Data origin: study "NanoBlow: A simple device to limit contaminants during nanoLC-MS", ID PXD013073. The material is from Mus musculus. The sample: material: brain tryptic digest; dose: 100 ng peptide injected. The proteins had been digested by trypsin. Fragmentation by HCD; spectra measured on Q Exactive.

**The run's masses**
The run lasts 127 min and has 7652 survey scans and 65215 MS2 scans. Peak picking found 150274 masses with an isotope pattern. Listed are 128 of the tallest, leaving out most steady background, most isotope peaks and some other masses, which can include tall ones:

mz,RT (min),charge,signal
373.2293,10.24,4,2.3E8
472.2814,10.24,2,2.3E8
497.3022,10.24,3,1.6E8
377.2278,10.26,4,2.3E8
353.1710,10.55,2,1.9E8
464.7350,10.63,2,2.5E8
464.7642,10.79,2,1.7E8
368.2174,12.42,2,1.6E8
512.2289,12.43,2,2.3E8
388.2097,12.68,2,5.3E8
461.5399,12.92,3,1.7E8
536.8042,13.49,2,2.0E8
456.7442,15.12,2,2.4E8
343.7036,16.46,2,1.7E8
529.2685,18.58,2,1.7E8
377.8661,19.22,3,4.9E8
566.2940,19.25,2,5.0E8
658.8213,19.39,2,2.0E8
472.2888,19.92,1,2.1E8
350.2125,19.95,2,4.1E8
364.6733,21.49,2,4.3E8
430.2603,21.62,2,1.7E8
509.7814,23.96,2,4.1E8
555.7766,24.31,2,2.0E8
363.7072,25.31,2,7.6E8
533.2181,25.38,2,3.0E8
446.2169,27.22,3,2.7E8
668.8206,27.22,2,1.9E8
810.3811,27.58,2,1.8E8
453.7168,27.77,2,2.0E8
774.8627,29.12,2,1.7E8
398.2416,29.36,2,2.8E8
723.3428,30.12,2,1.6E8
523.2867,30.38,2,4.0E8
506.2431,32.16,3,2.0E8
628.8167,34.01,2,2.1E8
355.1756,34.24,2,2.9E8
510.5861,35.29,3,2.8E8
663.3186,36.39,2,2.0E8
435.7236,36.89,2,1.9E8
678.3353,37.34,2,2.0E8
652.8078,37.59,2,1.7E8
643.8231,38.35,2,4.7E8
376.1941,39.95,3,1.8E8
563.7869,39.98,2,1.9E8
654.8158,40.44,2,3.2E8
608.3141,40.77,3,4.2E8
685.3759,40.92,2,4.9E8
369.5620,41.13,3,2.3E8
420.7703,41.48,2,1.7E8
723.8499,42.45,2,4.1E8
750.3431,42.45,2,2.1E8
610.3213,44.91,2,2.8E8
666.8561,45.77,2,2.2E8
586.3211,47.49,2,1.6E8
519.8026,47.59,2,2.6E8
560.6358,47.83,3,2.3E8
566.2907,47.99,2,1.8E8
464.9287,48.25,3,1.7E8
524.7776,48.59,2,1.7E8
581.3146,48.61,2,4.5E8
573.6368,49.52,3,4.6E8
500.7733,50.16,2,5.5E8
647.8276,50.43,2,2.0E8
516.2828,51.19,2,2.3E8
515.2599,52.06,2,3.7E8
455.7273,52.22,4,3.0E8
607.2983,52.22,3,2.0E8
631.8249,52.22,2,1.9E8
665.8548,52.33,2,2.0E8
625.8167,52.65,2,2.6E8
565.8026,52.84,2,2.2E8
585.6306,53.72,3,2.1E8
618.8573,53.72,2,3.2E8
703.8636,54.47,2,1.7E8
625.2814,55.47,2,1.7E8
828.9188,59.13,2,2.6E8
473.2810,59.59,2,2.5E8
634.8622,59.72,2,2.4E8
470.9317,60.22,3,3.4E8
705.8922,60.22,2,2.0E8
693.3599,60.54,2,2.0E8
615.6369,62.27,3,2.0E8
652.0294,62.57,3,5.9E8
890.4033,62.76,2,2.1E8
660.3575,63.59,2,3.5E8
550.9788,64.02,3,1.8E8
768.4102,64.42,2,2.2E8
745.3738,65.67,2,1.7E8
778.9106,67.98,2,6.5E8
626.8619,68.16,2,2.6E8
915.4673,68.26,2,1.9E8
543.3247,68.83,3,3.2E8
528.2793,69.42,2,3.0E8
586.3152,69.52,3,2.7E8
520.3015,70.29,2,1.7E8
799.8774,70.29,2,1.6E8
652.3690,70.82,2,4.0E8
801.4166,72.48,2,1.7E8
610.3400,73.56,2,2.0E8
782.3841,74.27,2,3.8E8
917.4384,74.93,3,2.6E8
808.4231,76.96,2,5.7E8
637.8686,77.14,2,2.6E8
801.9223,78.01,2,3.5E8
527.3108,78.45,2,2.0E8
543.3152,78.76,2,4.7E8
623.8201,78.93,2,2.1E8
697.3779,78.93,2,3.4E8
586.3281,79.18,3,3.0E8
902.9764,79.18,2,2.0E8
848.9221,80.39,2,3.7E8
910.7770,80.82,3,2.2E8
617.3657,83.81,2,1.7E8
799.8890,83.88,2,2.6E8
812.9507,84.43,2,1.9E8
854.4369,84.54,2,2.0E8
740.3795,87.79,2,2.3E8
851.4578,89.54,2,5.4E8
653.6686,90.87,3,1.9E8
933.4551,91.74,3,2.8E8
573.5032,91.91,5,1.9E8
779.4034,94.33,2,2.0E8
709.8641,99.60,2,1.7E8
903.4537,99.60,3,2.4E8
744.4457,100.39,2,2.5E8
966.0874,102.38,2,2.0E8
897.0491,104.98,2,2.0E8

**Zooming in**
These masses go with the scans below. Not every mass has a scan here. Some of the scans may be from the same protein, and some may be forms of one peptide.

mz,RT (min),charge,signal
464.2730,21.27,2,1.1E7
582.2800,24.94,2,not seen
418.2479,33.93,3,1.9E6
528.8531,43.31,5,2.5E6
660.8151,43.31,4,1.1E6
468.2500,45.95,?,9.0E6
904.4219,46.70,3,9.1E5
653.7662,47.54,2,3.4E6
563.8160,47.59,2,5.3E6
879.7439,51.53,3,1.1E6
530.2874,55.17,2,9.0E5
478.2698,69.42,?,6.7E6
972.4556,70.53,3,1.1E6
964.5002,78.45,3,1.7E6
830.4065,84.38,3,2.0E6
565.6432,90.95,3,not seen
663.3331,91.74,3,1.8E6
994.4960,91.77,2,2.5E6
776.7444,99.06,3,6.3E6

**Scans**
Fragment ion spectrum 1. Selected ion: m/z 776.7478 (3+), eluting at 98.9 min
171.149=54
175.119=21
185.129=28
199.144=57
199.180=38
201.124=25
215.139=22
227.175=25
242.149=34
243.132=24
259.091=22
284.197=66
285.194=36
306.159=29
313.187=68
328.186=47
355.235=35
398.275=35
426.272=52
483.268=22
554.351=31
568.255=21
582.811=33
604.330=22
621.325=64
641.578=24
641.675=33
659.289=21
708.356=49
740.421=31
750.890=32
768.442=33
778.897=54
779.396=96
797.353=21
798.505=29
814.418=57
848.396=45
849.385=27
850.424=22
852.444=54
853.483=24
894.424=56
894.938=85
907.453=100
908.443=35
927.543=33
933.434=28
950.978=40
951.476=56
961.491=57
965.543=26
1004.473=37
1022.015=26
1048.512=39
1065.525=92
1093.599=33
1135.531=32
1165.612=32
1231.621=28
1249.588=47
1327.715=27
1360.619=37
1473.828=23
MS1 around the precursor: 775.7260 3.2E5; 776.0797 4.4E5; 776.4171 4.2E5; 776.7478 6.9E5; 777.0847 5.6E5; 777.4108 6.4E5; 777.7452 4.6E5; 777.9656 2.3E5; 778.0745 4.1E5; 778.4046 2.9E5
Suggested sequence: GPLLDDGALLQAVSAGAASPEFTK 0.90
From: Protein FAM98A (Fam98a, Q3TJZ6)
Annotated peaks: 907.453 y9+, 779.396 y7+, 1065.525 y11+, 313.187 internal-LQA, 621.325 y5+, 852.444 b9+, 426.272 internal-ALLQ, 708.356 y6+, 355.235 internal-LLQ, 242.149 internal-GAL, 1093.599 b11+, 1022.015 y21-H2O++, 965.543 b10+, 850.424 y8+
Probably co-isolated: VVELLADIVQNSSLEDSQIEK [z=3] - 199.144 b2+, 328.186 b3+, 604.330 y5+, 740.421 b7+, 848.396 y7+, 961.491 y8+, 1048.512 y9+, 1249.588 y11+

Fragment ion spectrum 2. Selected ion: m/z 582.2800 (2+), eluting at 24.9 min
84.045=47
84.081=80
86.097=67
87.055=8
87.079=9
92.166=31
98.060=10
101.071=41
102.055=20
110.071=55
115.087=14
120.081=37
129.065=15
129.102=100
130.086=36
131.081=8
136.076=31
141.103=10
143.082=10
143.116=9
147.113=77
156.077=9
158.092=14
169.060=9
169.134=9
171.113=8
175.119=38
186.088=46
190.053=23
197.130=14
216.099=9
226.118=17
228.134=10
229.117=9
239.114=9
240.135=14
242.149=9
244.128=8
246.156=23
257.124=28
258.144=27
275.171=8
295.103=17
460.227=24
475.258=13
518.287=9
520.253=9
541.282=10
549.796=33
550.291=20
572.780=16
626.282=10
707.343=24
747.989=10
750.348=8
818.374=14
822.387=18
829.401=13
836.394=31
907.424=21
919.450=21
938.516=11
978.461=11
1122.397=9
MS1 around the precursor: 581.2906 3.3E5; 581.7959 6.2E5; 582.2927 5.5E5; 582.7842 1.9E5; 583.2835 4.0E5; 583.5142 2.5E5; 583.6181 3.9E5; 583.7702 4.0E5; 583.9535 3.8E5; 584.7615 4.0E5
Suggested sequence: ANAAETMSAAAR 0.99
From: Gamma-aminobutyric acid receptor subunit alpha-4 (Gabra4, Q9D6F4)
Annotated peaks: 84.045 imm E-H2O, 186.088 b2+, 175.119 y1+, 836.394 y8+, 257.124 b3+, 707.343 y7+, 246.156 y2+, 907.424 y9+, 102.055 imm E, 158.092 a2+, 818.374 y8-H2O+, 475.258 y5+, 978.461 y10+, 169.060 b2-NH3+, 239.114 b3-H2O+, 87.055 imm N

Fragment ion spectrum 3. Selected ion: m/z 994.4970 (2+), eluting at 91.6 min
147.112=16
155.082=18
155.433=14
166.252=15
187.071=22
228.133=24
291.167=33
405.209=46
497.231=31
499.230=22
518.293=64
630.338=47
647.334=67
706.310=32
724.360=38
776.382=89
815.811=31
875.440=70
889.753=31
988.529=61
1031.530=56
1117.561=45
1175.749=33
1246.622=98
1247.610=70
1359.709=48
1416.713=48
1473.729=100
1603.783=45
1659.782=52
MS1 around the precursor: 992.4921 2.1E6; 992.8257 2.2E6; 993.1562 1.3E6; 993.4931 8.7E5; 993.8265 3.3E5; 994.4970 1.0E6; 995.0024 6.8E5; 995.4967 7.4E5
Suggested sequence: VAGTGEGGLEELVEELNSGK 0.99
From: Drebrin-like protein (Dbnl, Q62418)
Annotated peaks: 1473.729 y14+, 1246.622 y11+, 776.382 y7+, 875.440 y8+, 647.334 y6+, 518.293 y5+, 988.529 y9+, 1659.782 y16+, 1416.713 y13+, 1359.709 y12+, 405.209 y4+, 1117.561 y10+, 724.360 b9-H2O+, 291.167 y3+, 497.231 b6-H2O+, 228.133 b3+, 187.071 internal-GE, 147.112 y1+

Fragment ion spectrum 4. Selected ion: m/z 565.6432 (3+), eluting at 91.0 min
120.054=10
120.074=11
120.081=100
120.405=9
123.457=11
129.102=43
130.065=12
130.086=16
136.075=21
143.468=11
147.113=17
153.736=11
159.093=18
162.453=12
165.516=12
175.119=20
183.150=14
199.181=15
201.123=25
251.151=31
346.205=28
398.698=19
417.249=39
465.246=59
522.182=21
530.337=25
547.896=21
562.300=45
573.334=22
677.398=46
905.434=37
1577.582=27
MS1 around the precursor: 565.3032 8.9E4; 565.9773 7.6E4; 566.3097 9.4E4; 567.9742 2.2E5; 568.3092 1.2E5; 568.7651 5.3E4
Suggested sequence: HLVDPIDDIFLAAQK 0.99
From: D-glutamate cyclase, mitochondrial (Dglucy, Q8BH86)
Annotated peaks: 120.081 imm F, 465.246 b4+, 677.398 y6+, 562.300 b5+, 129.102 y1-H2O+, 417.249 y4+, 905.434 b8+, 251.151 b2+, 346.205 y3+, 530.337 y5+, 147.113 y1+, 130.086 y1-NH3+

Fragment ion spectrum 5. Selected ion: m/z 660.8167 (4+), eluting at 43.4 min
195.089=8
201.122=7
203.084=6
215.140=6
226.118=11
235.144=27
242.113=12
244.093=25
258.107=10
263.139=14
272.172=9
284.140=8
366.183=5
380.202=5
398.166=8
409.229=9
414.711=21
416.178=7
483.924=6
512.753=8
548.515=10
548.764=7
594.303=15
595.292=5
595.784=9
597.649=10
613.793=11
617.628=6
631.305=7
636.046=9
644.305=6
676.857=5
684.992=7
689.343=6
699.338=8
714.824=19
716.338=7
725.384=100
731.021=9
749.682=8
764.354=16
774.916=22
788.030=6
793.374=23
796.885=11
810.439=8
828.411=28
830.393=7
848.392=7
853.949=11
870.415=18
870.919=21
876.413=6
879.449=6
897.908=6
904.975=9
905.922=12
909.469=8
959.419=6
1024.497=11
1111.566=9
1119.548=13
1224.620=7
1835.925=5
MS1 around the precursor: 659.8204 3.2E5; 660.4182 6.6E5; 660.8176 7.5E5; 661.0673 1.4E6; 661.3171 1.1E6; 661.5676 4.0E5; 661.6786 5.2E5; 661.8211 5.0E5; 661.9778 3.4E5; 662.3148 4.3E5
Suggested sequence: VYMGHGGKPWVSDFNHPHYQAGR 0.90
From: Cytosolic non-specific dipeptidase (Cndp2, Q9D1A2)
Annotated peaks: 828.411 y7+, 235.144 a2+, 793.374 y21+++, 414.711 y7++, 714.824 y12++, 764.354 y13++, 594.303 y5+, 263.139 b2+, 905.922 y15++, 613.793 y10++, 636.046 y22++++, 749.682 y20+++, 548.764 b10-NH3++, 830.393 b8+, 684.992 y18+++, 848.392 y14-H2O++, 897.908 b16-H2O++, 380.202 internal-HGGK, 366.183 y6++

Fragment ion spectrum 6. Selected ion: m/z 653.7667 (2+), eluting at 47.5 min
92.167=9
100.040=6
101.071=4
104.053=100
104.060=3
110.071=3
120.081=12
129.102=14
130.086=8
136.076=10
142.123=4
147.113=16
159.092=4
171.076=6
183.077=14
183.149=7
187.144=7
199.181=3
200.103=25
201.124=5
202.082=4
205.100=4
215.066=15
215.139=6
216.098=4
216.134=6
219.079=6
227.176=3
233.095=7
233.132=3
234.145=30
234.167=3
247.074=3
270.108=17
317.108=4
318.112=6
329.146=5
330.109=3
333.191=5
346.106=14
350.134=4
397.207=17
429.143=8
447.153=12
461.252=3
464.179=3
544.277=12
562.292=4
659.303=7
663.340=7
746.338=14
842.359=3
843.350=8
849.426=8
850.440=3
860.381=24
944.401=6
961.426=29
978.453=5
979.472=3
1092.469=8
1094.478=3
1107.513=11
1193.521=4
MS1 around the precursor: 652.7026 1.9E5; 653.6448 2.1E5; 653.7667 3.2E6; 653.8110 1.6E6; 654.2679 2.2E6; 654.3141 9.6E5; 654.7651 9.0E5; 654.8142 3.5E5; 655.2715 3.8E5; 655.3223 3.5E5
Suggested sequence: (ac)-GDMTNSDFYSK 0.99
From: Plasma membrane calcium-transporting ATPase 2 (Atp2b2, Q9R0K7)
Annotated peaks: 104.053 imm M, 234.145 y2+, 961.426 y8+, 860.381 y7+, 397.207 y3+, 147.113 y1+, 215.066 b2+, 346.106 b3+, 129.102 y1-H2O+, 746.338 y6+, 447.153 b4+, 120.081 imm F, 544.277 y4+, 136.076 imm Y, 130.086 y1-NH3+, 843.350 y7-NH3+, 429.143 b4-H2O+, 1092.469 y9+, 233.095 internal-MT, 659.303 y5+, 944.401 y8-NH3+, 100.040 b1+, 216.134 y2-H2O+, 318.112 a3+, 219.079 internal-DM-CO, 350.134 internal-SDF, 205.100 internal-MT-CO, 317.108 internal-NSD, 202.082 internal-NS, 216.098 internal-TN, 464.179 internal-NSDF, 247.074 internal-DM, 842.359 y7-H2O+
Probably co-isolated: AQEEWTTGAWK [z=2] - 200.103 b2+, 329.146 b3+, 333.191 y2+, 461.252 y4+, 849.426 y7+, 1107.513 y9+

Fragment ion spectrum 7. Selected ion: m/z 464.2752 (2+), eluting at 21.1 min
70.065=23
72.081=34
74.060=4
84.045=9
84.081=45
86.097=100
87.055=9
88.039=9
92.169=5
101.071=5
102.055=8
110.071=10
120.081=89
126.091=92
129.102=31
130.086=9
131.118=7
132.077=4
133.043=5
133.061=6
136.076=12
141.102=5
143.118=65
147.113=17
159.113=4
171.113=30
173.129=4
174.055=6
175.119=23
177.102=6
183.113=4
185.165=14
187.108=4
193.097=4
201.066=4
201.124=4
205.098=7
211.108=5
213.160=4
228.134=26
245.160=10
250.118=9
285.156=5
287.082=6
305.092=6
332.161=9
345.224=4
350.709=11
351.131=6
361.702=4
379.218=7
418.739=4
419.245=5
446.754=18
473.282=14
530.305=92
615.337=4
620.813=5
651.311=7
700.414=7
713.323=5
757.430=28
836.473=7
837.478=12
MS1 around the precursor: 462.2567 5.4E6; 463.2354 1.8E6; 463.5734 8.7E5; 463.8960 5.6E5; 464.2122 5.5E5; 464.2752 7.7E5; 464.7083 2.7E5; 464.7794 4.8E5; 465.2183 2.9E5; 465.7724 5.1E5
Suggested sequence: VAGAVGGAGLR 0.45; alternatively VGAAVGGAGLR 0.25; alternatively none of these 0.30
The order of two neighbouring residues is in doubt.
Annotated peaks, taking the likeliest candidate: 86.097 imm L/I, 530.305 y6+, 143.118 a2+, 72.081 imm V, 171.113 b2+, 757.430 y9+, 228.134 b3+, 175.119 y1+, 473.282 y5+, 350.709 y8++, 379.218 y9++, 700.414 y8+, 285.156 internal-GAVG, 345.224 y3+

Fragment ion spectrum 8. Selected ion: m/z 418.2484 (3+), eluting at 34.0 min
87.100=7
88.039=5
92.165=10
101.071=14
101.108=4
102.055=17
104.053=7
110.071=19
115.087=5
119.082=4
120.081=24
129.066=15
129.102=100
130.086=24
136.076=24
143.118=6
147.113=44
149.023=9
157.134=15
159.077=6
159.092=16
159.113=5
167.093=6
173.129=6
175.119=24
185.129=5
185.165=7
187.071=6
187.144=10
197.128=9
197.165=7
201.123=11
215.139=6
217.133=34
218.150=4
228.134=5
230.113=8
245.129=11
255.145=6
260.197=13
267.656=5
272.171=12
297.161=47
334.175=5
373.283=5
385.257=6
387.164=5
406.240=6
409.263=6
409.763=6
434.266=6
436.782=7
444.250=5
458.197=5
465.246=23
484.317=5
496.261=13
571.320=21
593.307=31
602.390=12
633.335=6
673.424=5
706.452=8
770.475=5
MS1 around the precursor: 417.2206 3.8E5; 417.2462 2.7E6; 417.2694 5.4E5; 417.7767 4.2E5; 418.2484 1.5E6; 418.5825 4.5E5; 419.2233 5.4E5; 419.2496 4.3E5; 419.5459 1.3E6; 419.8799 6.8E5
Suggested sequence: EQKPPATQLLK 0.99
From: Cysteine--tRNA ligase, cytoplasmic (Cars1, Q9ER72)
Annotated peaks: 129.102 y1-H2O+, 147.113 y1+, 130.086 y1-NH3+, 465.246 b4-H2O+, 102.055 a1+, 101.071 imm Q, 260.197 y2+, 602.390 y5+, 187.144 y3++, 230.113 a2+, 633.335 b6-H2O+, 434.266 y8++, 673.424 y6+, 484.317 y4-NH3+, 373.283 y3+, 770.475 y7+, 101.108 imm K

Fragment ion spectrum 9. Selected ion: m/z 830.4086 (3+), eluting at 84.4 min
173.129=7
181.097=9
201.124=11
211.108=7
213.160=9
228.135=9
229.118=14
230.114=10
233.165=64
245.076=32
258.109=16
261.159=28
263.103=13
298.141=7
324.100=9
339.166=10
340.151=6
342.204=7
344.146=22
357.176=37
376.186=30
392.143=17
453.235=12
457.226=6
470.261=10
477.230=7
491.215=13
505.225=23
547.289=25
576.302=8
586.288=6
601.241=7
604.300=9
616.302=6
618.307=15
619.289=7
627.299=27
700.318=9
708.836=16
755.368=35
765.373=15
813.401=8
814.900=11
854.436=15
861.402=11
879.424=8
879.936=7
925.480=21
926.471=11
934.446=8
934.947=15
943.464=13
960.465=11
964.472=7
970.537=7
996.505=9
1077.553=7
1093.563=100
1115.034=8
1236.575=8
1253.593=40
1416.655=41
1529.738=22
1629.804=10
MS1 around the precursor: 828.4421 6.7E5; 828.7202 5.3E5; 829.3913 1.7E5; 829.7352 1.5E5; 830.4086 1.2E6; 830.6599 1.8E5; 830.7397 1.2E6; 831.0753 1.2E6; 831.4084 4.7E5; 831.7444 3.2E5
Suggested sequence: LFDEVQEVIYC(cam)PAAVHNDLEK 0.99
From: Secernin-3 (Scrn3, Q3TMH2)
Annotated peaks: 1093.563 y10+, 233.165 a2+, 1416.655 y12+, 1253.593 y11+, 357.176 internal-EVQ, 755.368 y6+, 245.076 internal-DE, 376.186 b3+, 261.159 b2+, 627.299 y11++, 547.289 y10++, 505.225 b4+, 344.146 internal-DEV, 1529.738 y13+, 925.480 y8+, 392.143 internal-FDE, 258.109 internal-QE, 708.836 y12++, 618.307 y5+, 854.436 y7+, 934.947 y16-NH3++, 765.373 y13++, 229.118 internal-EV, 943.464 y16++, 263.103 internal-FD, 491.215 internal-FDEV, 861.402 b7+, 201.124 internal-EV-CO, 960.465 b8+, 814.900 y14++, 470.261 internal-QEVI, 230.114 internal-QE-CO, 339.166 internal-EVQ-H2O, 700.318 y12-NH3++, 996.505 y9+, 604.300 b5+, 228.135 internal-VQ, 324.100 internal-YC(cam), 213.160 internal-VI, 576.302 a5+, 934.446 y16-H2O++, 1115.034 y19++, 1236.575 y11-NH3+, 879.424 y15++, 342.204 internal-EVI, 211.108 internal-EV-H2O, 586.288 b5-H2O+

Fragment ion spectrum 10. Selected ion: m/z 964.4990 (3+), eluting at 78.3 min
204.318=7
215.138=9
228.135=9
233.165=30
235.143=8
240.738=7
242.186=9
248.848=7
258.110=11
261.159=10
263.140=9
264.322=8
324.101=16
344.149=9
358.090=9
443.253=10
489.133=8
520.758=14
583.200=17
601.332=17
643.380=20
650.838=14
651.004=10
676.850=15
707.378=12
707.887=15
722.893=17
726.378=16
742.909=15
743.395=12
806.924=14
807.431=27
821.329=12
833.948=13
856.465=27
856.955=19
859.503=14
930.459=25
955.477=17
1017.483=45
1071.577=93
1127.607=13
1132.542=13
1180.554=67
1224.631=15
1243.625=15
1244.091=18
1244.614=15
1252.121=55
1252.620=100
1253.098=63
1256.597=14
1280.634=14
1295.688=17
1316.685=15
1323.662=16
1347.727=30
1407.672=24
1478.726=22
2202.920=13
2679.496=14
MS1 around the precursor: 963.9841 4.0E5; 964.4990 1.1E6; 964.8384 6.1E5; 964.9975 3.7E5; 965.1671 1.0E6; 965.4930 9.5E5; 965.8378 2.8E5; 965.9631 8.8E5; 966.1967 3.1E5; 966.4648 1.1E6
Suggested sequence: FIKPLSNAYHELAQVYSTNNPSELR 0.90
From: COP9 signalosome complex subunit 3 (Cops3, O88543)
Annotated peaks: 1252.620 y22++ M+1, 1180.554 y10+, 1252.121 y22++, 1017.483 y9+, 233.165 a2+, 856.465 b15++, 807.431 b14++ M+1, 930.459 y8+, 1407.672 y12+, 1478.726 y13+, 601.332 y5+, 1243.625 y22-NH3++, 742.909 b13++, 806.924 b14++, 650.838 b11++, 707.378 b12++, 261.159 b2+, 235.143 b4-NH3++

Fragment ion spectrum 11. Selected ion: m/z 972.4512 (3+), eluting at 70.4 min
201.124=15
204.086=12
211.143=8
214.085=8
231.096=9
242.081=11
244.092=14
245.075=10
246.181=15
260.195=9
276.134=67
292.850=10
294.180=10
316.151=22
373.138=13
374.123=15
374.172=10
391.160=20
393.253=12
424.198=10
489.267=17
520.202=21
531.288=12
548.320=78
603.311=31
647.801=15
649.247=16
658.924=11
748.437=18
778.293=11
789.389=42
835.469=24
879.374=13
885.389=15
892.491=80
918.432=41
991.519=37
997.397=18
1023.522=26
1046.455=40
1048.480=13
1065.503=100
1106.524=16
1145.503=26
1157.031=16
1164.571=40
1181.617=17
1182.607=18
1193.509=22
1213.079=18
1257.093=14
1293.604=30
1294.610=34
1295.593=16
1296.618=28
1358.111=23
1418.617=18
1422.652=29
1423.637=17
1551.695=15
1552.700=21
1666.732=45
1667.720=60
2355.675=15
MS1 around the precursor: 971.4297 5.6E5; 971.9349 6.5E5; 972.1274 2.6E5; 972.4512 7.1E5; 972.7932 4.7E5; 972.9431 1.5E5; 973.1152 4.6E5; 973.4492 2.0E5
Suggested sequence: SLDSAETYSQHAQ(deam)SLDGTMGSSIPLYR 0.40; alternatively SLDSAETYSQ(deam)HAQSLDGTMGSSIPLYR 0.35; alternatively none of these 0.25
Too few site-determining ions to place the modification firmly.
From: Sorbin and SH3 domain-containing protein 2 (Sorbs2, Q3UTJ2), if the peptide is right
Annotated peaks, taking the likeliest candidate: 892.491 y8+, 548.320 y4+, 1164.571 y11-NH3+, 1296.618 y12+, 1023.522 y9+, 835.469 y7+, 1358.111 y25++, 316.151 b3+, 748.437 y6+, 1106.524 y20++, 201.124 b2+, 1257.093 y23++, 531.288 y4-NH3+, 424.198 internal-SQHA

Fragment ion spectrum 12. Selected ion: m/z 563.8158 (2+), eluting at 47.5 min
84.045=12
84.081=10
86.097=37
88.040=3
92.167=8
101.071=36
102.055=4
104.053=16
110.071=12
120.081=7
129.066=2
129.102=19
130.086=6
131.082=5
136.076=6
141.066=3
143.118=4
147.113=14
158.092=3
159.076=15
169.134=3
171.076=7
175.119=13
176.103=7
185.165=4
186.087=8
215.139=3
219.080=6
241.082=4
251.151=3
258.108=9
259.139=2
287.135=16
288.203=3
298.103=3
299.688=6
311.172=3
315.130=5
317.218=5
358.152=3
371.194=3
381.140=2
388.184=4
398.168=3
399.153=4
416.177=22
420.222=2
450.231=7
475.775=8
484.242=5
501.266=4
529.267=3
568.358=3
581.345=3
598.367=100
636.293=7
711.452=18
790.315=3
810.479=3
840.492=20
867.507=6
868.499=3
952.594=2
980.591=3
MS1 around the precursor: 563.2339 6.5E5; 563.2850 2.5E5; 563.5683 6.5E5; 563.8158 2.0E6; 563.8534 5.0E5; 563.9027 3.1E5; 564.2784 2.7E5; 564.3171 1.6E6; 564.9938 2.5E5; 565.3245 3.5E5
Suggested sequence: TGQEIPVNLR 0.99
From: Cytosolic non-specific dipeptidase (Cndp2, Q9D1A2)
Annotated peaks: 598.367 y5+, 86.097 imm L/I, 101.071 imm Q, 416.177 b4+, 840.492 y7+, 711.452 y6+, 287.135 b3+, 159.076 b2+, 175.119 y1+, 84.045 imm E-H2O, 258.108 internal-QE, 186.087 internal-GQ, 475.775 y8-H2O++, 299.688 y5++, 315.130 internal-GQE, 131.082 a2+, 102.055 imm E, 399.153 b4-NH3+, 501.266 a5+, 388.184 a4+, 398.168 b4-H2O+, 158.092 y1-NH3+, 311.172 internal-PVN, 371.194 internal-QEI, 581.345 y5-NH3+, 529.267 b5+, 288.203 y2+, 141.066 b2-H2O+, 259.139 a3+
Probably co-isolated: RVLQALEGLK [z=2] - 147.113 y1+, 317.218 y3+, 568.358 b5+, 810.479 b7+, 867.507 b8+, 980.591 b9+

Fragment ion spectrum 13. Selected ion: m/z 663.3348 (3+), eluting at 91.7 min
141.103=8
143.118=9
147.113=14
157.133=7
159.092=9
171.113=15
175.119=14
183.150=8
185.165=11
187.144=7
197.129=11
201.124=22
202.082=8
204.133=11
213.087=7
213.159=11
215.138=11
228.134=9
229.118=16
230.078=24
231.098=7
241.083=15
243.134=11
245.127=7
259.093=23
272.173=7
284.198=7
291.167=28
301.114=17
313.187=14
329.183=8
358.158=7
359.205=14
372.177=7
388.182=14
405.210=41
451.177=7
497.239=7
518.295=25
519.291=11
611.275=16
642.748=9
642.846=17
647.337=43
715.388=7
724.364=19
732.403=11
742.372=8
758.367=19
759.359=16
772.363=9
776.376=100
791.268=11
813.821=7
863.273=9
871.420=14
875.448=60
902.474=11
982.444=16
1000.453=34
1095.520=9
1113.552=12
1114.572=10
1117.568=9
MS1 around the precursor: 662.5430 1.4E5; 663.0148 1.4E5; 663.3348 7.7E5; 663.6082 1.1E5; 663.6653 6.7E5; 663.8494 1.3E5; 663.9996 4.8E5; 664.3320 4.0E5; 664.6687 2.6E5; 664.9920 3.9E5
Same neutral mass as scan 3, at another charge and at about the same time. Shared peaks include that scan's y1+, y3+, y4+, y5+, y6+, y7+, y8+ and y10+.
Suggested sequence: VAGTGEGGLEELVEELNSGK 0.99
From: Drebrin-like protein (Dbnl, Q62418)
Annotated peaks: 776.376 y7+, 875.448 y8+, 647.337 y6+, 405.210 y4+, 1000.453 b11+, 291.167 y3+, 518.295 y5+, 259.093 internal-EE, 201.124 internal-VE-CO, 724.364 b9-H2O+, 758.367 y7-H2O+, 301.114 internal-GEGG, 229.118 internal-VE, 759.359 y7-NH3+, 611.275 b8-H2O+, 982.444 b11-H2O+, 241.083 internal-EE-H2O, 171.113 b2+, 871.420 b10+, 147.113 y1+, 388.182 y4-NH3+, 1113.552 b12+, 204.133 y2+, 185.165 internal-LV-CO, 213.159 internal-LV, 243.134 internal-LE, 215.138 internal-LE-CO, 143.118 a2+, 228.134 b3+, 1117.568 y10+, 329.183 b4+, 742.372 b9+, 202.082 internal-NS, 372.177 internal-LEE, 497.239 b6-H2O+, 231.098 internal-EE-CO

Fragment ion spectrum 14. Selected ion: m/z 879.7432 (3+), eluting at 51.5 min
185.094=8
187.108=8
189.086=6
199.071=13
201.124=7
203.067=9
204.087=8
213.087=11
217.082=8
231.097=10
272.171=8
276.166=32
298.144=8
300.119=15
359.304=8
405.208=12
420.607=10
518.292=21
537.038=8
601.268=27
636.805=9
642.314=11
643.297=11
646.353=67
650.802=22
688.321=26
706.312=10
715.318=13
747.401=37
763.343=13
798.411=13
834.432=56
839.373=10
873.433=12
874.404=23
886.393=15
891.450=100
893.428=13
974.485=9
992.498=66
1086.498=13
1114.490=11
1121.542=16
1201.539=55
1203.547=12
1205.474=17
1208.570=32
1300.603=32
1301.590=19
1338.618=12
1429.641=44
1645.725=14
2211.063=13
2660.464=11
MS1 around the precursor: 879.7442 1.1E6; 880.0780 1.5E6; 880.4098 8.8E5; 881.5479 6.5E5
Suggested sequence: SDISERPSVDDVESETGSTGALETR 0.99
From: Phospholipid transfer protein C2CD2L (C2cd2l, Q80X80)
Annotated peaks: 891.450 y9+, 646.353 y6+, 992.498 y10+, 834.432 y8+, 1201.539 b11+, 1429.641 b13+, 747.401 y7+, 1300.603 b12+, 276.166 y2+, 1208.570 y12+, 601.268 b11++, 688.321 b6+, 874.404 y17-H2O++, 650.802 b12++, 518.292 y4+, 1121.542 y11+, 1645.725 b15+, 1086.498 b10+, 199.071 internal-SE-H2O, 715.318 b13++, 405.208 y3+, 873.433 y9-H2O+, 213.087 internal-ET-H2O, 706.312 b13-H2O++, 231.097 internal-ET, 974.485 y10-H2O+, 203.067 b2+, 185.094 internal-PS, 187.108 internal-SV, 217.082 internal-SE, 298.144 b3-H2O+, 201.124 internal-IS, 189.086 internal-ST

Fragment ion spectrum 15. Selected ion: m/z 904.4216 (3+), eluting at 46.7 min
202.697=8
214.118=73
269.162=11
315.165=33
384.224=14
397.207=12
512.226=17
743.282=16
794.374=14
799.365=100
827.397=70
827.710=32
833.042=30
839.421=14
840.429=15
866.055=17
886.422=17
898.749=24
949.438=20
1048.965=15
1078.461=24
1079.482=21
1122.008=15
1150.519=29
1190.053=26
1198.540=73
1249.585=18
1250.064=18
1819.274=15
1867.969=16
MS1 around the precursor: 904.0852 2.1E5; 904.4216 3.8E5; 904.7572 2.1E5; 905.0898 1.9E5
Suggested sequence: VNTPGSQEEDSRPSSAQLLSDDSYK with an M+1 precursor 0.90
From: 480-kDa ankyrinG (Ank3, W6PPR4)
Annotated peaks: 799.365 y22+++, 1198.540 y22++, 214.118 b2+, 827.397 y15++, 315.165 b3+, 833.042 y23+++, 949.438 y17++, 512.226 y4+, 397.207 y3+

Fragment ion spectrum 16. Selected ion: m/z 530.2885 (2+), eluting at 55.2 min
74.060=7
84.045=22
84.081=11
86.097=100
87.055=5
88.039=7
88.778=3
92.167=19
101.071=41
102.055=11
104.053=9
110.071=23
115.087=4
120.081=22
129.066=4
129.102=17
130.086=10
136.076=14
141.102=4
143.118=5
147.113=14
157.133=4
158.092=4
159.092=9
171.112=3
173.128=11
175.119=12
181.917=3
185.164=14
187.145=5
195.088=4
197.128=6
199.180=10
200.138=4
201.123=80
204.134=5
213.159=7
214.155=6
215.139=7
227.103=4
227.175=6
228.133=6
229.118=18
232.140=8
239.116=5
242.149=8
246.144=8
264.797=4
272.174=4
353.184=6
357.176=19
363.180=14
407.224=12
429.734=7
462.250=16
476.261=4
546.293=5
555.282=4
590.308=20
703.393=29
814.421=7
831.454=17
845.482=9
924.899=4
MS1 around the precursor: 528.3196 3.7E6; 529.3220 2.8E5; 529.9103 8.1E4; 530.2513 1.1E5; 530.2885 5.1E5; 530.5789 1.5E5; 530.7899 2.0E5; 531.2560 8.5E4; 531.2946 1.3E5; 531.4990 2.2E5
Suggested sequence: DIQIQVMGR 0.99
From: Adenylyl cyclase-associated protein 2 (Cap2, Q9CYT6)
Annotated peaks: 86.097 imm L/I, 201.123 a2+, 101.071 imm Q, 703.393 y6+, 84.045 imm Q-NH3, 590.308 y5+, 357.176 b3+, 229.118 b2+, 831.454 y7+, 462.250 y4+, 363.180 y3+, 175.119 y1+, 104.053 imm M, 232.140 y2+, 242.149 internal-IQ, 814.421 y7-NH3+, 88.039 a1+, 214.155 internal-IQ-CO, 228.133 internal-QV, 158.092 y1-NH3+, 200.138 internal-QV-CO

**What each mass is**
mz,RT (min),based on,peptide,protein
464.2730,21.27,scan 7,VAGAVGGAGLR (only a guess),-
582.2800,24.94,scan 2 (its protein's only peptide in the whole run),ANAAETMSAAAR,Gabra4 (rests on one peptide)
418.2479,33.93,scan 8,EQKPPATQLLK,Cars1
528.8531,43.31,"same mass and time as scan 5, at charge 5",VYMGHGGKPWVSDFNHPHYQAGR,Cndp2
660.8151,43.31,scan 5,VYMGHGGKPWVSDFNHPHYQAGR,Cndp2
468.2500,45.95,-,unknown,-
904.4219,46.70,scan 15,VNTPGSQEEDSRPSSAQLLSDDSYK with an M+1 precursor,Ank3
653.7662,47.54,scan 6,(ac)-GDMTNSDFYSK,Atp2b2
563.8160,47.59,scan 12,TGQEIPVNLR,Cndp2
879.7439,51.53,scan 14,SDISERPSVDDVESETGSTGALETR,C2cd2l
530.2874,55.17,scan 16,DIQIQVMGR,Cap2
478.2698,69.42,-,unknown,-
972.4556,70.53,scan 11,SLDSAETYSQHAQ(deam)SLDGTMGSSIPLYR (only a guess),"Sorbs2, if the peptide is right"
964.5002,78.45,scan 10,FIKPLSNAYHELAQVYSTNNPSELR,Cops3
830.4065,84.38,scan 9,LFDEVQEVIYC(cam)PAAVHNDLEK,Scrn3
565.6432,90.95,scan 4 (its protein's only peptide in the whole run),HLVDPIDDIFLAAQK,Dglucy (rests on one peptide)
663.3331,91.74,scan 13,VAGTGEGGLEELVEELNSGK,Dbnl
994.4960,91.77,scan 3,VAGTGEGGLEELVEELNSGK,Dbnl
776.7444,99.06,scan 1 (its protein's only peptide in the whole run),GPLLDDGALLQAVSAGAASPEFTK,Fam98a (rests on one peptide)

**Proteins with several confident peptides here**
- Scans 5 and 12: 2 peptides of Cytosolic non-specific dipeptidase (Cndp2, Q9D1A2). These scans cover residues 150-159 and 376-398 of its 475 residues.